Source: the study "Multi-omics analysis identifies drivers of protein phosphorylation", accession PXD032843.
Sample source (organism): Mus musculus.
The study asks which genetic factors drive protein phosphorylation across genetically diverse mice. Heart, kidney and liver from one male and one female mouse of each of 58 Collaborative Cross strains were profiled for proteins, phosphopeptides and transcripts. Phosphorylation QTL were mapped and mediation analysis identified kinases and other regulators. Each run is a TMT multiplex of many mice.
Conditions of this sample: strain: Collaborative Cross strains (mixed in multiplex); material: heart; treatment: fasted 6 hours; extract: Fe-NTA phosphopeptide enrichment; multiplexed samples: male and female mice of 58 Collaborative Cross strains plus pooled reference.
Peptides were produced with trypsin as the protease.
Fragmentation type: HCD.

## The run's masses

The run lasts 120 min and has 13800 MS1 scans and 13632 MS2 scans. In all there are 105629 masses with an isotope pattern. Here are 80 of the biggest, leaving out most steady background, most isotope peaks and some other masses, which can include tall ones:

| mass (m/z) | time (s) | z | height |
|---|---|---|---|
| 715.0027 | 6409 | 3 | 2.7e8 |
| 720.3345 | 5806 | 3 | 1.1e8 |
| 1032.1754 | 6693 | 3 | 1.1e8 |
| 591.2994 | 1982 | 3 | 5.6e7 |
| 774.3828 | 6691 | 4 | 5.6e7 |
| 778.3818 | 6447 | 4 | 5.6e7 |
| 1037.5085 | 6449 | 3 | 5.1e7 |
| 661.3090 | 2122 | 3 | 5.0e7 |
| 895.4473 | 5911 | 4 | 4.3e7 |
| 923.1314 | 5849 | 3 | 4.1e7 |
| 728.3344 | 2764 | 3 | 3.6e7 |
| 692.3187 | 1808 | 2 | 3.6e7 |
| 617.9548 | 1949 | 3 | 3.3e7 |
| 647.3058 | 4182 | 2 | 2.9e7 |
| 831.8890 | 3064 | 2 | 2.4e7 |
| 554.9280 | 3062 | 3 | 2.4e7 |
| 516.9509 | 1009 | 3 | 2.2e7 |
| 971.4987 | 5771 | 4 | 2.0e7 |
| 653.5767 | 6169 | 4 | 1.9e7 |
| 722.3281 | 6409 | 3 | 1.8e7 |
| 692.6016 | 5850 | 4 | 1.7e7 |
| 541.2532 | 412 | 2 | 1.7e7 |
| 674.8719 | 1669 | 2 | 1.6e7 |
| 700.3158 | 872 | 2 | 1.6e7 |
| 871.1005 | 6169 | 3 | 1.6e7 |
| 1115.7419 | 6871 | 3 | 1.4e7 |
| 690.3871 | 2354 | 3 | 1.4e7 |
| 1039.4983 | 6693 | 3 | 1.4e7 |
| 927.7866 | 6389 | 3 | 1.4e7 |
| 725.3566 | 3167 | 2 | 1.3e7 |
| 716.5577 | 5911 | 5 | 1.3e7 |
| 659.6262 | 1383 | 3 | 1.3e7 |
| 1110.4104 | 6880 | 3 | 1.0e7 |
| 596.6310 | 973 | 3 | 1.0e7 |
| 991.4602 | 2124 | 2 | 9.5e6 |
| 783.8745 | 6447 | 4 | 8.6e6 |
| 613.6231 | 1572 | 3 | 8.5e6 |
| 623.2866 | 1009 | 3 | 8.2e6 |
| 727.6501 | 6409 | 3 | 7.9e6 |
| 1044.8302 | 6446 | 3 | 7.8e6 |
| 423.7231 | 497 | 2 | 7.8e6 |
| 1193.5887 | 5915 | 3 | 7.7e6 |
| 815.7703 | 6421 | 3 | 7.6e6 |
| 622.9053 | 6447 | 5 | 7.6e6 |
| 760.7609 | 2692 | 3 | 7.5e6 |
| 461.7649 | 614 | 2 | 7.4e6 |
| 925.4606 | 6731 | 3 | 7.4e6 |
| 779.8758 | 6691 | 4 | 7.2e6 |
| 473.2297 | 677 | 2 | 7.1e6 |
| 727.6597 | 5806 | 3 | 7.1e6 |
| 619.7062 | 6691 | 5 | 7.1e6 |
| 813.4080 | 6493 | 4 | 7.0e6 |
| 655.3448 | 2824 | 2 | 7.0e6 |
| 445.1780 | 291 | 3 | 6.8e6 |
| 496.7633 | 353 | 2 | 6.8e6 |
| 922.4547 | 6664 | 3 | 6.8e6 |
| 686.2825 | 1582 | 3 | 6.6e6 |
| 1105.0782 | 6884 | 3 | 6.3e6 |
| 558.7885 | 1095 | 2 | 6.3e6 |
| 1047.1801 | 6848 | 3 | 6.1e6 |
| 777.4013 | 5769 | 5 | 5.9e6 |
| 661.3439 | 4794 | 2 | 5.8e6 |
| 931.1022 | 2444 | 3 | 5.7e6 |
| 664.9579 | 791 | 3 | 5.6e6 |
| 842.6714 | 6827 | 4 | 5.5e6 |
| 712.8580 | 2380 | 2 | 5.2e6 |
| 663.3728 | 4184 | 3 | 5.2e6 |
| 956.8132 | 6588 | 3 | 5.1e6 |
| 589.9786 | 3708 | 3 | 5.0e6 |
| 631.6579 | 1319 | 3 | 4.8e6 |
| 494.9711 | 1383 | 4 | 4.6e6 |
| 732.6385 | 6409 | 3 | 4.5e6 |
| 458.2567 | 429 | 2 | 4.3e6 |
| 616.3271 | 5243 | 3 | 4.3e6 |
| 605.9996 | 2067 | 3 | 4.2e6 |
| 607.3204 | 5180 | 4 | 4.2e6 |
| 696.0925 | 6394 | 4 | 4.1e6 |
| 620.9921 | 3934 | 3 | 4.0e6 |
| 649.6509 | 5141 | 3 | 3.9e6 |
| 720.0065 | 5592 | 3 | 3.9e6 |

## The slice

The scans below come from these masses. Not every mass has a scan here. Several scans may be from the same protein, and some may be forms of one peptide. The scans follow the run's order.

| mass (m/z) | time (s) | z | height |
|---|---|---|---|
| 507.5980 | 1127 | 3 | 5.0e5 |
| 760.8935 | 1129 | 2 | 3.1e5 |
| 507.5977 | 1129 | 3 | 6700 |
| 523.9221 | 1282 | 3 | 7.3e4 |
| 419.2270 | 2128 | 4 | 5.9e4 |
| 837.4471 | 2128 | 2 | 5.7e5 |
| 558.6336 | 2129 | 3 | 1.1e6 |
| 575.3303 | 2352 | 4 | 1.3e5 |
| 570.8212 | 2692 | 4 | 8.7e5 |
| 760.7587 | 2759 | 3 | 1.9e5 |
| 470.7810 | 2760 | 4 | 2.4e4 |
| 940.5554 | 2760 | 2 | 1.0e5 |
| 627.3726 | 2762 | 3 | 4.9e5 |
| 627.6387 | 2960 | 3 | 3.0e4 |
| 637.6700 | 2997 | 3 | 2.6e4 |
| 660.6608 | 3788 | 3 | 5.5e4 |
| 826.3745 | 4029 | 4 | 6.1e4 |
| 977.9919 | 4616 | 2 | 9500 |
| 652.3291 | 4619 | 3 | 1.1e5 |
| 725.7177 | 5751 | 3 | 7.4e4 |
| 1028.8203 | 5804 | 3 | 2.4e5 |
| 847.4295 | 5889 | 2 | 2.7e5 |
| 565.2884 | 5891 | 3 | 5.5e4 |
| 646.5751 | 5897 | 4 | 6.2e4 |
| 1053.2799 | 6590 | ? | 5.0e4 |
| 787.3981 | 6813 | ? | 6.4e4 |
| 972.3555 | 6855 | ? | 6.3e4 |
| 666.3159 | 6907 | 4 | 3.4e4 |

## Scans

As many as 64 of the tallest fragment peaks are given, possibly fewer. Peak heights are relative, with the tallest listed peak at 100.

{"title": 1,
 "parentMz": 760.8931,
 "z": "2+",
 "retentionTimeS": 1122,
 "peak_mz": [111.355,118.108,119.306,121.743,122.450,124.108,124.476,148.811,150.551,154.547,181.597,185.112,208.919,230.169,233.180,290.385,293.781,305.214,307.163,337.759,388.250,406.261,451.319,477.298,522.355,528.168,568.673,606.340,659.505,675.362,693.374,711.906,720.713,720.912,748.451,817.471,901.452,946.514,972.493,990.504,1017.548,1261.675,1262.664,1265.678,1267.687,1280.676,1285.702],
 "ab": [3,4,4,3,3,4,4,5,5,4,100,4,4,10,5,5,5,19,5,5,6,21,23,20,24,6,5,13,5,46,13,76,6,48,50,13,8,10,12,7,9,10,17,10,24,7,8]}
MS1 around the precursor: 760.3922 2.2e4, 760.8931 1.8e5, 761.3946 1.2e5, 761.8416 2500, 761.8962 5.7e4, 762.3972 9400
Rank 1: (+304.21)-TAES(+79.97)PEAK(+304.21) (firm)
Protein: Titin (Ttn, A2ASS6)
Peak assignments: 305.21 -> tag ion | 406.26 -> b1 | 451.32 -> y1 | 477.30 -> b2 | 522.36 -> y2 | 606.34 -> b3 | 675.36 -> b4-98 | 711.91 -> precursor-98(2+) | 748.45 -> y4 | 817.47 -> y5-98 | 901.45 -> b6-98 | 946.51 -> y6-98 | 972.49 -> b7-98 | 1017.55 -> y7-98

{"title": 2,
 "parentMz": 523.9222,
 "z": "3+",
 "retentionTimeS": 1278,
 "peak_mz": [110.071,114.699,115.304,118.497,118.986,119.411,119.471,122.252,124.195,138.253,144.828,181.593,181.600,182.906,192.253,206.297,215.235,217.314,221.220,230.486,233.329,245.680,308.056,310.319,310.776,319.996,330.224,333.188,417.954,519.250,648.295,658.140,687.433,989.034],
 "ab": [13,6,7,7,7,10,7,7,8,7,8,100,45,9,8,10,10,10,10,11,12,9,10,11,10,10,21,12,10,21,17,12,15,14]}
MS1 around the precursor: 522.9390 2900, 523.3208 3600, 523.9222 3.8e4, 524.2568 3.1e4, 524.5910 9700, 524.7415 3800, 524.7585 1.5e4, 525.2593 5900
Rank 1: (+304.21)-SIT(+79.97)VHEGESAR (tentative) or (+304.21)-S(+79.97)ITVHEGESAR (tentative)
The doubt is over which residue is modified.
Protein: Titin (Ttn, A2ASS6)
Peak assignments under the best match: 110.07 -> immonium H | 333.19 -> y3 | 519.25 -> y5 | 648.30 -> y6 | 687.43 -> b4-98

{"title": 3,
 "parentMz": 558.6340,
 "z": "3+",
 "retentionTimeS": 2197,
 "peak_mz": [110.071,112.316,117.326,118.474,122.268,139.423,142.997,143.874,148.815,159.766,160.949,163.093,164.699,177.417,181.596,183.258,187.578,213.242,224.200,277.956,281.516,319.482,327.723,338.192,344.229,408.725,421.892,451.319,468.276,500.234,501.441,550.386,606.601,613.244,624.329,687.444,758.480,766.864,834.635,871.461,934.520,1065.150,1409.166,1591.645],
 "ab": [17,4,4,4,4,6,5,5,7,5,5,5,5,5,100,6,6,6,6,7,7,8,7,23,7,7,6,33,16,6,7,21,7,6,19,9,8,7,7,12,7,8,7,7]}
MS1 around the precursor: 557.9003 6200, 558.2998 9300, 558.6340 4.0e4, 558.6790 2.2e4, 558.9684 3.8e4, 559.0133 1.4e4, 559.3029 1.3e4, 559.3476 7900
Rank 1: (+304.21)-YSS(+79.97)PPAHVK(+304.21) (good) or (+304.21)-YS(+79.97)SPPAHVK(+304.21) (speculative)
The doubt is over which residue is modified.
Protein: Titin (Ttn, A2ASS6)
Peak assignments under the best match: 110.07 -> immonium H | 344.23 -> y3(2+) | 451.32 -> y1 | 468.28 -> b1 | 550.39 -> y2 | 624.33 -> b3-98 | 687.44 -> y3 | 758.48 -> y4

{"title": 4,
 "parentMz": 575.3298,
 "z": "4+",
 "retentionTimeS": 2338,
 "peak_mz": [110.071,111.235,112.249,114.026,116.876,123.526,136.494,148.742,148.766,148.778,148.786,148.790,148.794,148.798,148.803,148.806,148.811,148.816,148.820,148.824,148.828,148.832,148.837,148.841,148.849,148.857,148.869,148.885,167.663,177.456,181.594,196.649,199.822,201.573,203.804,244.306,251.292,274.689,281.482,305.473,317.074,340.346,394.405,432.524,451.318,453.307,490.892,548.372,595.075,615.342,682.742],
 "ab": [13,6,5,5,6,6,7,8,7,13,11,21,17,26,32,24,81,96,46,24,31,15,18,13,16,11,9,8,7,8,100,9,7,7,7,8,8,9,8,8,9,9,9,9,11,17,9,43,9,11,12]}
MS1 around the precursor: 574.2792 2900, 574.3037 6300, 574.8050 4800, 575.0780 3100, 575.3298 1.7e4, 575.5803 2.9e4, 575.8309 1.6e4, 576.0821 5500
Rank 1: (+304.21)-VK(+304.21)S(+79.97)PEPVTSHPK(+304.21) (tentative)
Protein: Titin (Ttn, A2ASS6), if the peptide is right
Peak assignments: 110.07 -> immonium H | 274.69 -> y2(2+) | 451.32 -> y1 | 453.31 -> b3-98(2+) | 548.37 -> y2 | 615.34 -> b5(2+)

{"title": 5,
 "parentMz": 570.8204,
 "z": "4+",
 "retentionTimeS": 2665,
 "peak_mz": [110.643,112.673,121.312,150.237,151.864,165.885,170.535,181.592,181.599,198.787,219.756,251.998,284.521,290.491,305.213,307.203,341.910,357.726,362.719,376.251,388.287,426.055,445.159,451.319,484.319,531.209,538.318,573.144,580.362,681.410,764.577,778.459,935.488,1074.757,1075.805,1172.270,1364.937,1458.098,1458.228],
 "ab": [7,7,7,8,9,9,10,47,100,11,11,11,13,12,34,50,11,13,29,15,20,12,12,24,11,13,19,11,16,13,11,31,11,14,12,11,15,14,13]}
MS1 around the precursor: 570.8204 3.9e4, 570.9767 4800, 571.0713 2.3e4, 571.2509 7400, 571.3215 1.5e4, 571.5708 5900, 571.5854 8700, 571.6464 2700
Rank 1: (+304.21)-AVS(+79.97)PTETK(+304.21)PTEK(+304.21) (fair) or (+304.21)-AVSPT(+79.97)ETK(+304.21)PTEK(+304.21) (speculative) or (+304.21)-AVSPTET(+79.97)K(+304.21)PTEK(+304.21) (speculative)
The doubt is over which residue is modified.
Protein: Titin (Ttn, A2ASS6)
Peak assignments under the best match: 305.21 -> tag ion | 376.25 -> b1 | 451.32 -> y1 | 580.36 -> y2 | 681.41 -> y3 | 778.46 -> y4

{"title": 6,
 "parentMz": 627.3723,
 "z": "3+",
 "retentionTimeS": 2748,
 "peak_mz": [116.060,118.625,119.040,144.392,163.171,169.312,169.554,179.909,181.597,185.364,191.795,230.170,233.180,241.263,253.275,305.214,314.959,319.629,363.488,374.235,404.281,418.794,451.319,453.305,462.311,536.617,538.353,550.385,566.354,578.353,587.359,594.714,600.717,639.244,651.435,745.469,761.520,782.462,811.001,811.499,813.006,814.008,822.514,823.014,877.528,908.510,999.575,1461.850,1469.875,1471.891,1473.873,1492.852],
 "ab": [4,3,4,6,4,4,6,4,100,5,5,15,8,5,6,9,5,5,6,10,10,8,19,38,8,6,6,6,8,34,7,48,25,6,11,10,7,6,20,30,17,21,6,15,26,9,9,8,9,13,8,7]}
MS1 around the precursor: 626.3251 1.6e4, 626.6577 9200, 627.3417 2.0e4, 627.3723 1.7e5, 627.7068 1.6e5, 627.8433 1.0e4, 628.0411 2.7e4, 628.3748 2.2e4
Rank 1: (+304.21)-VK(+304.21)S(+79.97)PETVK(+304.21) (firm)
Protein: Titin (Ttn, A2ASS6)
Peak assignments: 305.21 -> tag ion | 404.28 -> b1 | 418.79 -> b2(2+) | 451.32 -> y1 | 453.31 -> b3-98(2+) | 550.39 -> y2 | 566.35 -> b5-98(2+) | 594.71 -> precursor-98(3+) | 651.44 -> y3 | 877.53 -> y5

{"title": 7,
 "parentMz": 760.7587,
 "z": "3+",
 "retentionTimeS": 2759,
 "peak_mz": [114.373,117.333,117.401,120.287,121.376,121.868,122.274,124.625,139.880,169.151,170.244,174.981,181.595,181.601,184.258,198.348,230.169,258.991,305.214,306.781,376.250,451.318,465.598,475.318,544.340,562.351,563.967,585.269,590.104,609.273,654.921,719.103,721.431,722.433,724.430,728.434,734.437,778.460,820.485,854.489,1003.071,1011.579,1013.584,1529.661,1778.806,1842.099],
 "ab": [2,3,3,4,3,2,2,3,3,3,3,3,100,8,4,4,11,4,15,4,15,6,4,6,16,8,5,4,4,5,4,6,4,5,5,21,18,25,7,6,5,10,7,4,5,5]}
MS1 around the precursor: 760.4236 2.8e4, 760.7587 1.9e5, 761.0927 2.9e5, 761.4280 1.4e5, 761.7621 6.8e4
Rank 1: (+304.21)-AVS(+79.97)PTETK(+304.21)PTEK(+304.21) (fair) or (+304.21)-AVSPT(+79.97)ETK(+304.21)PTEK(+304.21) (speculative) or (+304.21)-AVSPTET(+79.97)K(+304.21)PTEK(+304.21) (speculative)
The doubt is over which residue is modified.
Protein: Titin (Ttn, A2ASS6)
Peak assignments under the best match: 305.21 -> tag ion | 376.25 -> b1 | 451.32 -> y1 | 475.32 -> b2 | 544.34 -> b3-98 | 562.35 -> y2-18 | 778.46 -> y4 | 854.49 -> y10-98(2+)

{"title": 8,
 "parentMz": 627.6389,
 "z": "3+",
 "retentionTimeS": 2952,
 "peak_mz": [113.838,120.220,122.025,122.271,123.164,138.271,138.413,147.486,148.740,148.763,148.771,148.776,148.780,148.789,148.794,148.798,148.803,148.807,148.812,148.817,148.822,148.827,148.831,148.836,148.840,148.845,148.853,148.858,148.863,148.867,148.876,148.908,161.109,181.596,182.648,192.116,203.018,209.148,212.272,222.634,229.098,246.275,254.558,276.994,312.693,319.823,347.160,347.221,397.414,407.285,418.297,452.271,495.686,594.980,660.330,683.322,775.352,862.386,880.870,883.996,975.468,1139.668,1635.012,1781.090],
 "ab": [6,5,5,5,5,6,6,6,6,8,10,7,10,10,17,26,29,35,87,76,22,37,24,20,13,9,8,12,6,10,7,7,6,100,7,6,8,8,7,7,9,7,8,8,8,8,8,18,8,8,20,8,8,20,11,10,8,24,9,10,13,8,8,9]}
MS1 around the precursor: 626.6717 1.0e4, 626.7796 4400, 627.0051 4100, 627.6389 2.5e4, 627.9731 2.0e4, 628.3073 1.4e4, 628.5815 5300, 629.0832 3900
Rank 1: (+304.21)-LHS(+79.97)PSLSDEENLR (good)
Protein: 6-pyruvoyl tetrahydrobiopterin synthase (Pts, Q9R1Z7)
Peak assignments: 312.69 -> b3-98(2+) | 418.30 -> b1 | 594.98 -> precursor-98(3+) | 660.33 -> y5 | 683.32 -> y12-98(2+) | 775.35 -> y6 | 862.39 -> y7 | 975.47 -> y8

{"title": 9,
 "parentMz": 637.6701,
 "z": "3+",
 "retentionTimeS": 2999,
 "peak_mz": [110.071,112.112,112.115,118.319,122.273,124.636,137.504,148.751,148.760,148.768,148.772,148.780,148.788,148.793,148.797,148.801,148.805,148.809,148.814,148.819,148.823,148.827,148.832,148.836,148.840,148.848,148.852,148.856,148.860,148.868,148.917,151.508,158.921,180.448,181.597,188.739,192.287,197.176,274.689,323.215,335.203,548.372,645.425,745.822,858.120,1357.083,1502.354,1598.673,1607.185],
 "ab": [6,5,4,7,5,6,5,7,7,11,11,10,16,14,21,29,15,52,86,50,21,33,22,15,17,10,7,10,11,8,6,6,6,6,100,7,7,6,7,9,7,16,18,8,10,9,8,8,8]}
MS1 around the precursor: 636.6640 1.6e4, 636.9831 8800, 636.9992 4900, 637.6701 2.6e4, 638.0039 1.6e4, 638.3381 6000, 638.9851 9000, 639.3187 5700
Rank 1: (+304.21)-GAS(+79.97)PSPTFHPPK(+304.21) (speculative) or (+304.21)-GASPS(+79.97)PTFHPPK(+304.21) (speculative) or (+304.21)-GASPSPT(+79.97)FHPPK(+304.21) (speculative)
The doubt is over which residue is modified.
Protein: Perilipin-5 (Plin5, Q8BVZ1), if the peptide is right
Peak assignments under the best match: 110.07 -> immonium H | 274.69 -> y2(2+) | 323.22 -> y3(2+) | 548.37 -> y2 | 645.43 -> y3

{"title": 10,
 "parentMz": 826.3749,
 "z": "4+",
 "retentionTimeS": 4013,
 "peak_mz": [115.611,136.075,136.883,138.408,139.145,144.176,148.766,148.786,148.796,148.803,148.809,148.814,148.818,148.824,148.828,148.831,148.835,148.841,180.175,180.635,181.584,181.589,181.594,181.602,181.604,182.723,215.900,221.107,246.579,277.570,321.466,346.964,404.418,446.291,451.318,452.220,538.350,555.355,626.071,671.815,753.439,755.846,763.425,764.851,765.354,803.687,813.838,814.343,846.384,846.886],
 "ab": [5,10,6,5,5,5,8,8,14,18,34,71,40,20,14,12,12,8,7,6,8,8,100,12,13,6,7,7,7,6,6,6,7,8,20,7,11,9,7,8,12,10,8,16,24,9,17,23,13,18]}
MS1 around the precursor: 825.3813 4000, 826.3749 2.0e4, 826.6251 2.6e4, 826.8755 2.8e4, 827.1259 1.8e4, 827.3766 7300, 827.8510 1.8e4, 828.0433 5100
Rank 1: (+304.21)-IHNLS(+79.97)ESDC(+57.02)GEYVC(+57.02)EVSGEGGTSK(+304.21) (tentative) or (+304.21)-IHNLSES(+79.97)DC(+57.02)GEYVC(+57.02)EVSGEGGTSK(+304.21) (tentative)
The doubt is over which residue is modified.
Protein: Titin (Ttn, A2ASS6)
Peak assignments under the best match: 136.08 -> immonium Y | 451.32 -> y1 | 538.35 -> y2 | 555.36 -> b2 | 671.82 -> b9-98(2+) | 753.44 -> y5 | 764.85 -> b11-98(2+) | 765.35 -> b11-98(2+) M+1 | 813.84 -> b11(2+) | 814.34 -> b11(2+) M+1 | 846.38 -> b12-98(2+) | 846.89 -> b12-98(2+) M+1

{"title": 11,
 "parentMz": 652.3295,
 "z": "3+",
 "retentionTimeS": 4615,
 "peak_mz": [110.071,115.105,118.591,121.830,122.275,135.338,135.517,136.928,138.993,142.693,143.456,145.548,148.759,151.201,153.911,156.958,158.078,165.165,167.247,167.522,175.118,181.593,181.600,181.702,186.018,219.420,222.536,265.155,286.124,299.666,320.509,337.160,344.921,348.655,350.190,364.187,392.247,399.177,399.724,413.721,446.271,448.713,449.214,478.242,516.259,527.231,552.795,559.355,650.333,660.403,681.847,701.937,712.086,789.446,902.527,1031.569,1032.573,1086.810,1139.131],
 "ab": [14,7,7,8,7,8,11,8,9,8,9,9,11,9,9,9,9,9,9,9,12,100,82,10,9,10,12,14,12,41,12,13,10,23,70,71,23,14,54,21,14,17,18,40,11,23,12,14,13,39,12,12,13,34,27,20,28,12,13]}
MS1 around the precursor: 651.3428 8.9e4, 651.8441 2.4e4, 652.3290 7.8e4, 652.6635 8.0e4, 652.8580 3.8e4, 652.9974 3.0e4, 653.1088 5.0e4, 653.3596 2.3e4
Rank 1: (+304.21)-SHS(+79.97)EVELETLALSR (firm)
Protein: Perilipin-5 (Plin5, Q8BVZ1)
Peak assignments: 110.07 -> immonium H | 175.12 -> y1 | 265.16 -> b2(2+) | 299.67 -> b3-98(2+) | 348.66 -> b3(2+) | 364.19 -> b4-98(2+) | 392.25 -> b1 | 413.72 -> b5-98(2+) | 446.27 -> y4 | 478.24 -> b6-98(2+) | 527.23 -> b6(2+) | 559.36 -> y5 | 660.40 -> y6 | 789.45 -> y7 | 902.53 -> y8 | 1031.57 -> y9

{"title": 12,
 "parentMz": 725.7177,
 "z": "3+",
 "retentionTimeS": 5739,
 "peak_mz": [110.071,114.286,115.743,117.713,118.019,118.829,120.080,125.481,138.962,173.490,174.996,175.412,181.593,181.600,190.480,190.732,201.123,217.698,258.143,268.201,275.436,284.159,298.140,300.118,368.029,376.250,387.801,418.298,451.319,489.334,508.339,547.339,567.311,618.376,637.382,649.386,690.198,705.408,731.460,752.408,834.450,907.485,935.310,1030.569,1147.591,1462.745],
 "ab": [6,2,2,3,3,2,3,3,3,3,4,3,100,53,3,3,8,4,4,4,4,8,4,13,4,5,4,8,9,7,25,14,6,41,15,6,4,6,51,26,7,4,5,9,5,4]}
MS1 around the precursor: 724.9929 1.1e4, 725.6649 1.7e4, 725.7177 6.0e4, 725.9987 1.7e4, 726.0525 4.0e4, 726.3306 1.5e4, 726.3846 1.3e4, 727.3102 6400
Rank 1: (+304.21)-IEALPSDIS(+79.97)IDEGK(+304.21) (good)
Protein: Titin (Ttn, A2ASS6)
Peak assignments: 300.12 -> internal-PSD | 418.30 -> b1 | 451.32 -> y1 | 508.34 -> y2 | 547.34 -> b2 | 618.38 -> b3 | 637.38 -> y3 | 731.46 -> b4 | 752.41 -> y4 | 1030.57 -> b7

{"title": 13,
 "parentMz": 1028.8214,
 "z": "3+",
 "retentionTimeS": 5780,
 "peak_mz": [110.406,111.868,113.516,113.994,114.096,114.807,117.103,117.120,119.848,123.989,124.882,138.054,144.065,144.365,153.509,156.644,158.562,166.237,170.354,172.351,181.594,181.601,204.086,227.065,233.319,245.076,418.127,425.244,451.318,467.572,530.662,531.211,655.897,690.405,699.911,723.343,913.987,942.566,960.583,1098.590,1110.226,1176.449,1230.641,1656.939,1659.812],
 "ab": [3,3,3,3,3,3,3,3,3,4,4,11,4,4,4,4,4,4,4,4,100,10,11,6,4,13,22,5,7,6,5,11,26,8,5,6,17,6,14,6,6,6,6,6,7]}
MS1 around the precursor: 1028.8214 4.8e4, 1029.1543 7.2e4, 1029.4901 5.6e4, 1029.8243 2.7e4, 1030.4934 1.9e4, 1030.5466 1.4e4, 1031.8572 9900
Rank 1: (+42.01)-MEDIDQSSLVSSSADS(+79.97)PPRPPPAFK(+304.21) (good)
Protein: Reticulon-4 (Rtn4, Q99P72)
Peak assignments: 418.13 -> b3 | 451.32 -> y1 | 531.21 -> b4 | 655.90 -> y9(2+) | 690.41 -> y10-98(2+) | 913.99 -> y15-98(2+) | 960.58 -> y6

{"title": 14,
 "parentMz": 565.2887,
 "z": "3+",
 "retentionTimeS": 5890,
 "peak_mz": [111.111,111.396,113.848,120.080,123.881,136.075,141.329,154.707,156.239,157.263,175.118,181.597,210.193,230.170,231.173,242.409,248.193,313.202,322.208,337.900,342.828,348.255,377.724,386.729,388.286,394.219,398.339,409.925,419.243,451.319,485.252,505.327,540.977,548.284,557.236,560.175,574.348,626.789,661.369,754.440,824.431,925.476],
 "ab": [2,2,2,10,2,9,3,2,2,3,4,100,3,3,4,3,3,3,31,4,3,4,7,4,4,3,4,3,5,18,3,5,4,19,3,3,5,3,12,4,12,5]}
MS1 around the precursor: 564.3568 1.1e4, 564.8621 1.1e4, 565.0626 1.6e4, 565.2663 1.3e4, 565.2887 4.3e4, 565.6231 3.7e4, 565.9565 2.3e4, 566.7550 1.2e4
Rank 1: (+304.21)-SLS(+79.97)PTYIELMR (firm)
Protein: Titin (Ttn, A2ASS6)
Peak assignments: 136.08 -> immonium Y | 175.12 -> y1 | 419.24 -> y3 | 505.33 -> b2 | 548.28 -> y4 | 574.35 -> b3-98 | 661.37 -> y5 | 824.43 -> y6 | 925.48 -> y7

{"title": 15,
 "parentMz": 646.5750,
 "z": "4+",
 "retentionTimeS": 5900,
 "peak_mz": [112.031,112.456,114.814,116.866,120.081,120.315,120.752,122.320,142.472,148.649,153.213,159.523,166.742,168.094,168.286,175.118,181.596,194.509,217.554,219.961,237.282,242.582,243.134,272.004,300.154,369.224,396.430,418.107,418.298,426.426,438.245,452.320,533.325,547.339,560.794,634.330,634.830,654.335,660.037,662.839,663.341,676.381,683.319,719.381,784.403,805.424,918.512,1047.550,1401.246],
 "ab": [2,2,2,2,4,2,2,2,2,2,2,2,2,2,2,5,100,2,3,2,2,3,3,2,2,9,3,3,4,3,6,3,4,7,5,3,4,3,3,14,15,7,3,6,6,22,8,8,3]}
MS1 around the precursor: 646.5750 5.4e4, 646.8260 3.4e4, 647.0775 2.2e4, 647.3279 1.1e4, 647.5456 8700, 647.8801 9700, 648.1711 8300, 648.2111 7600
Rank 1: (+304.21)-LEEELELGFSASPPSRS(+79.97)PPR at M+1 (fair) or (+304.21)-LEEELELGFSASPPS(+79.97)RSPPR at M+1 (speculative)
The doubt is over which residue is modified.
Protein: Titin (Ttn, A2ASS6)
Peak assignments under the best match: 120.08 -> immonium F | 175.12 -> y1 | 300.15 -> internal-ELG | 369.22 -> y3 | 418.30 -> b1 | 438.25 -> y4-98 | 547.34 -> b2 | 560.79 -> y11-98(2+) | 634.33 -> y12-98(2+) | 634.83 -> y12-98(2+) M+1 | 662.84 -> y13-98(2+) | 663.34 -> y13-98(2+) M+1 | 676.38 -> b3 | 683.32 -> y12(2+) | 719.38 -> y14-98(2+) | 805.42 -> b4 | 918.51 -> b5 | 1047.55 -> b6

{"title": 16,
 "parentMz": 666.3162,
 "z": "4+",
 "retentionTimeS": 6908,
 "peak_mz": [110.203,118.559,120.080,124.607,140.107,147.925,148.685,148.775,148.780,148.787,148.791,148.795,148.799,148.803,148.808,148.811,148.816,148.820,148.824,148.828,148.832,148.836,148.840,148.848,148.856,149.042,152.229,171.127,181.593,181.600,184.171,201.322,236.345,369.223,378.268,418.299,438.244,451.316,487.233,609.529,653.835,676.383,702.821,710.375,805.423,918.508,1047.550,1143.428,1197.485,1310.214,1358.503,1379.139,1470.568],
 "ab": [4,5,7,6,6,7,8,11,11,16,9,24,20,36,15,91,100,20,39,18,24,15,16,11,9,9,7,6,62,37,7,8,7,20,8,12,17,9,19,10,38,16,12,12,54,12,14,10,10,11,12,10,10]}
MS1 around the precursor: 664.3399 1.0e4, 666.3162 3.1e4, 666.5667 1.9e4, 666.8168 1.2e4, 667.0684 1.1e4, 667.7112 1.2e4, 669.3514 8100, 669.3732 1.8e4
Rank 1: (+304.21)-LEEELELGFSAS(+79.97)PPSRS(+79.97)PPR (tentative) or (+304.21)-LEEELELGFSAS(+79.97)PPS(+79.97)RSPPR (speculative) or (+304.21)-LEEELELGFS(+79.97)ASPPSRS(+79.97)PPR (speculative)
The doubt is over which residue is modified.
Protein: Titin (Ttn, A2ASS6)
Peak assignments under the best match: 120.08 -> immonium F | 369.22 -> y3 | 418.30 -> b1 | 438.24 -> y4-98 | 487.23 -> y8(2+) | 676.38 -> b3 | 702.82 -> y13-98(2+) | 805.42 -> b4 | 918.51 -> b5 | 1047.55 -> b6

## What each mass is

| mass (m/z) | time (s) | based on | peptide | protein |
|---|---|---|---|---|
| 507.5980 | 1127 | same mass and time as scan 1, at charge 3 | (+304.21)-TAES(+79.97)PEAK(+304.21) | Ttn |
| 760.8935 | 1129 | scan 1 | (+304.21)-TAES(+79.97)PEAK(+304.21) | Ttn |
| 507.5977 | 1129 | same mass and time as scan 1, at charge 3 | (+304.21)-TAES(+79.97)PEAK(+304.21) | Ttn |
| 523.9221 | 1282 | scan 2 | (+304.21)-SIT(+79.97)VHEGESAR (site uncertain) | Ttn |
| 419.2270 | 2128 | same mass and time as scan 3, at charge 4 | (+304.21)-YSS(+79.97)PPAHVK(+304.21) (site uncertain) | Ttn |
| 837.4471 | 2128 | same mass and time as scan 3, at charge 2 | (+304.21)-YSS(+79.97)PPAHVK(+304.21) (site uncertain) | Ttn |
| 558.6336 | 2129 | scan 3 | (+304.21)-YSS(+79.97)PPAHVK(+304.21) (site uncertain) | Ttn |
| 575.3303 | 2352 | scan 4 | (+304.21)-VK(+304.21)S(+79.97)PEPVTSHPK(+304.21) (only a guess) | Ttn, if the peptide is right |
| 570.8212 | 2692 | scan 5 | (+304.21)-AVS(+79.97)PTETK(+304.21)PTEK(+304.21) (site uncertain) | Ttn |
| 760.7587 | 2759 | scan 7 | (+304.21)-AVS(+79.97)PTETK(+304.21)PTEK(+304.21) (site uncertain) | Ttn |
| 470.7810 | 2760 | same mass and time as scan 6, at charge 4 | (+304.21)-VK(+304.21)S(+79.97)PETVK(+304.21) | Ttn |
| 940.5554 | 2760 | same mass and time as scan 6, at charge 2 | (+304.21)-VK(+304.21)S(+79.97)PETVK(+304.21) | Ttn |
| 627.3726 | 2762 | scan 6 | (+304.21)-VK(+304.21)S(+79.97)PETVK(+304.21) | Ttn |
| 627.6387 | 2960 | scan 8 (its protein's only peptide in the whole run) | (+304.21)-LHS(+79.97)PSLSDEENLR | Pts (rests on one peptide) |
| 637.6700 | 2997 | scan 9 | (+304.21)-GAS(+79.97)PSPTFHPPK(+304.21) (only a guess) | Plin5, if the peptide is right |
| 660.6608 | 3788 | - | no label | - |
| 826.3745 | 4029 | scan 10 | (+304.21)-IHNLS(+79.97)ESDC(+57.02)GEYVC(+57.02)EVSGEGGTSK(+304.21) (site uncertain) | Ttn |
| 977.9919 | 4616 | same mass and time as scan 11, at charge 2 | (+304.21)-SHS(+79.97)EVELETLALSR | Plin5 |
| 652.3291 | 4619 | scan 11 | (+304.21)-SHS(+79.97)EVELETLALSR | Plin5 |
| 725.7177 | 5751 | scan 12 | (+304.21)-IEALPSDIS(+79.97)IDEGK(+304.21) | Ttn |
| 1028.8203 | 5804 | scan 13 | (+42.01)-MEDIDQSSLVSSSADS(+79.97)PPRPPPAFK(+304.21) | Rtn4 |
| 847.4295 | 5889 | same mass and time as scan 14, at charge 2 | (+304.21)-SLS(+79.97)PTYIELMR | Ttn |
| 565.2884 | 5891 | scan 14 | (+304.21)-SLS(+79.97)PTYIELMR | Ttn |
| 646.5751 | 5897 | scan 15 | (+304.21)-LEEELELGFSASPPSRS(+79.97)PPR at M+1 (site uncertain) | Ttn |
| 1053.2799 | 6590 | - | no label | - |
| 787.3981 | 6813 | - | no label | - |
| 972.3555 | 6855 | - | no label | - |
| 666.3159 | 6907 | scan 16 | (+304.21)-LEEELELGFSAS(+79.97)PPSRS(+79.97)PPR (site uncertain) | Ttn |

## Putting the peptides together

- Scans 1, 2, 3, 5, 6, 7, 10, 12, 14, 15 and 16: 9 peptides of Titin (Ttn, A2ASS6). These scans cover residues 33904-33923, 33931-33939, 34063-34073, 34358-34368, 34462-34469, 34486-34497, 34567-34590, 34620-34627 and 35120-35133 of its 35213 residues. Scan 4 may belong here too.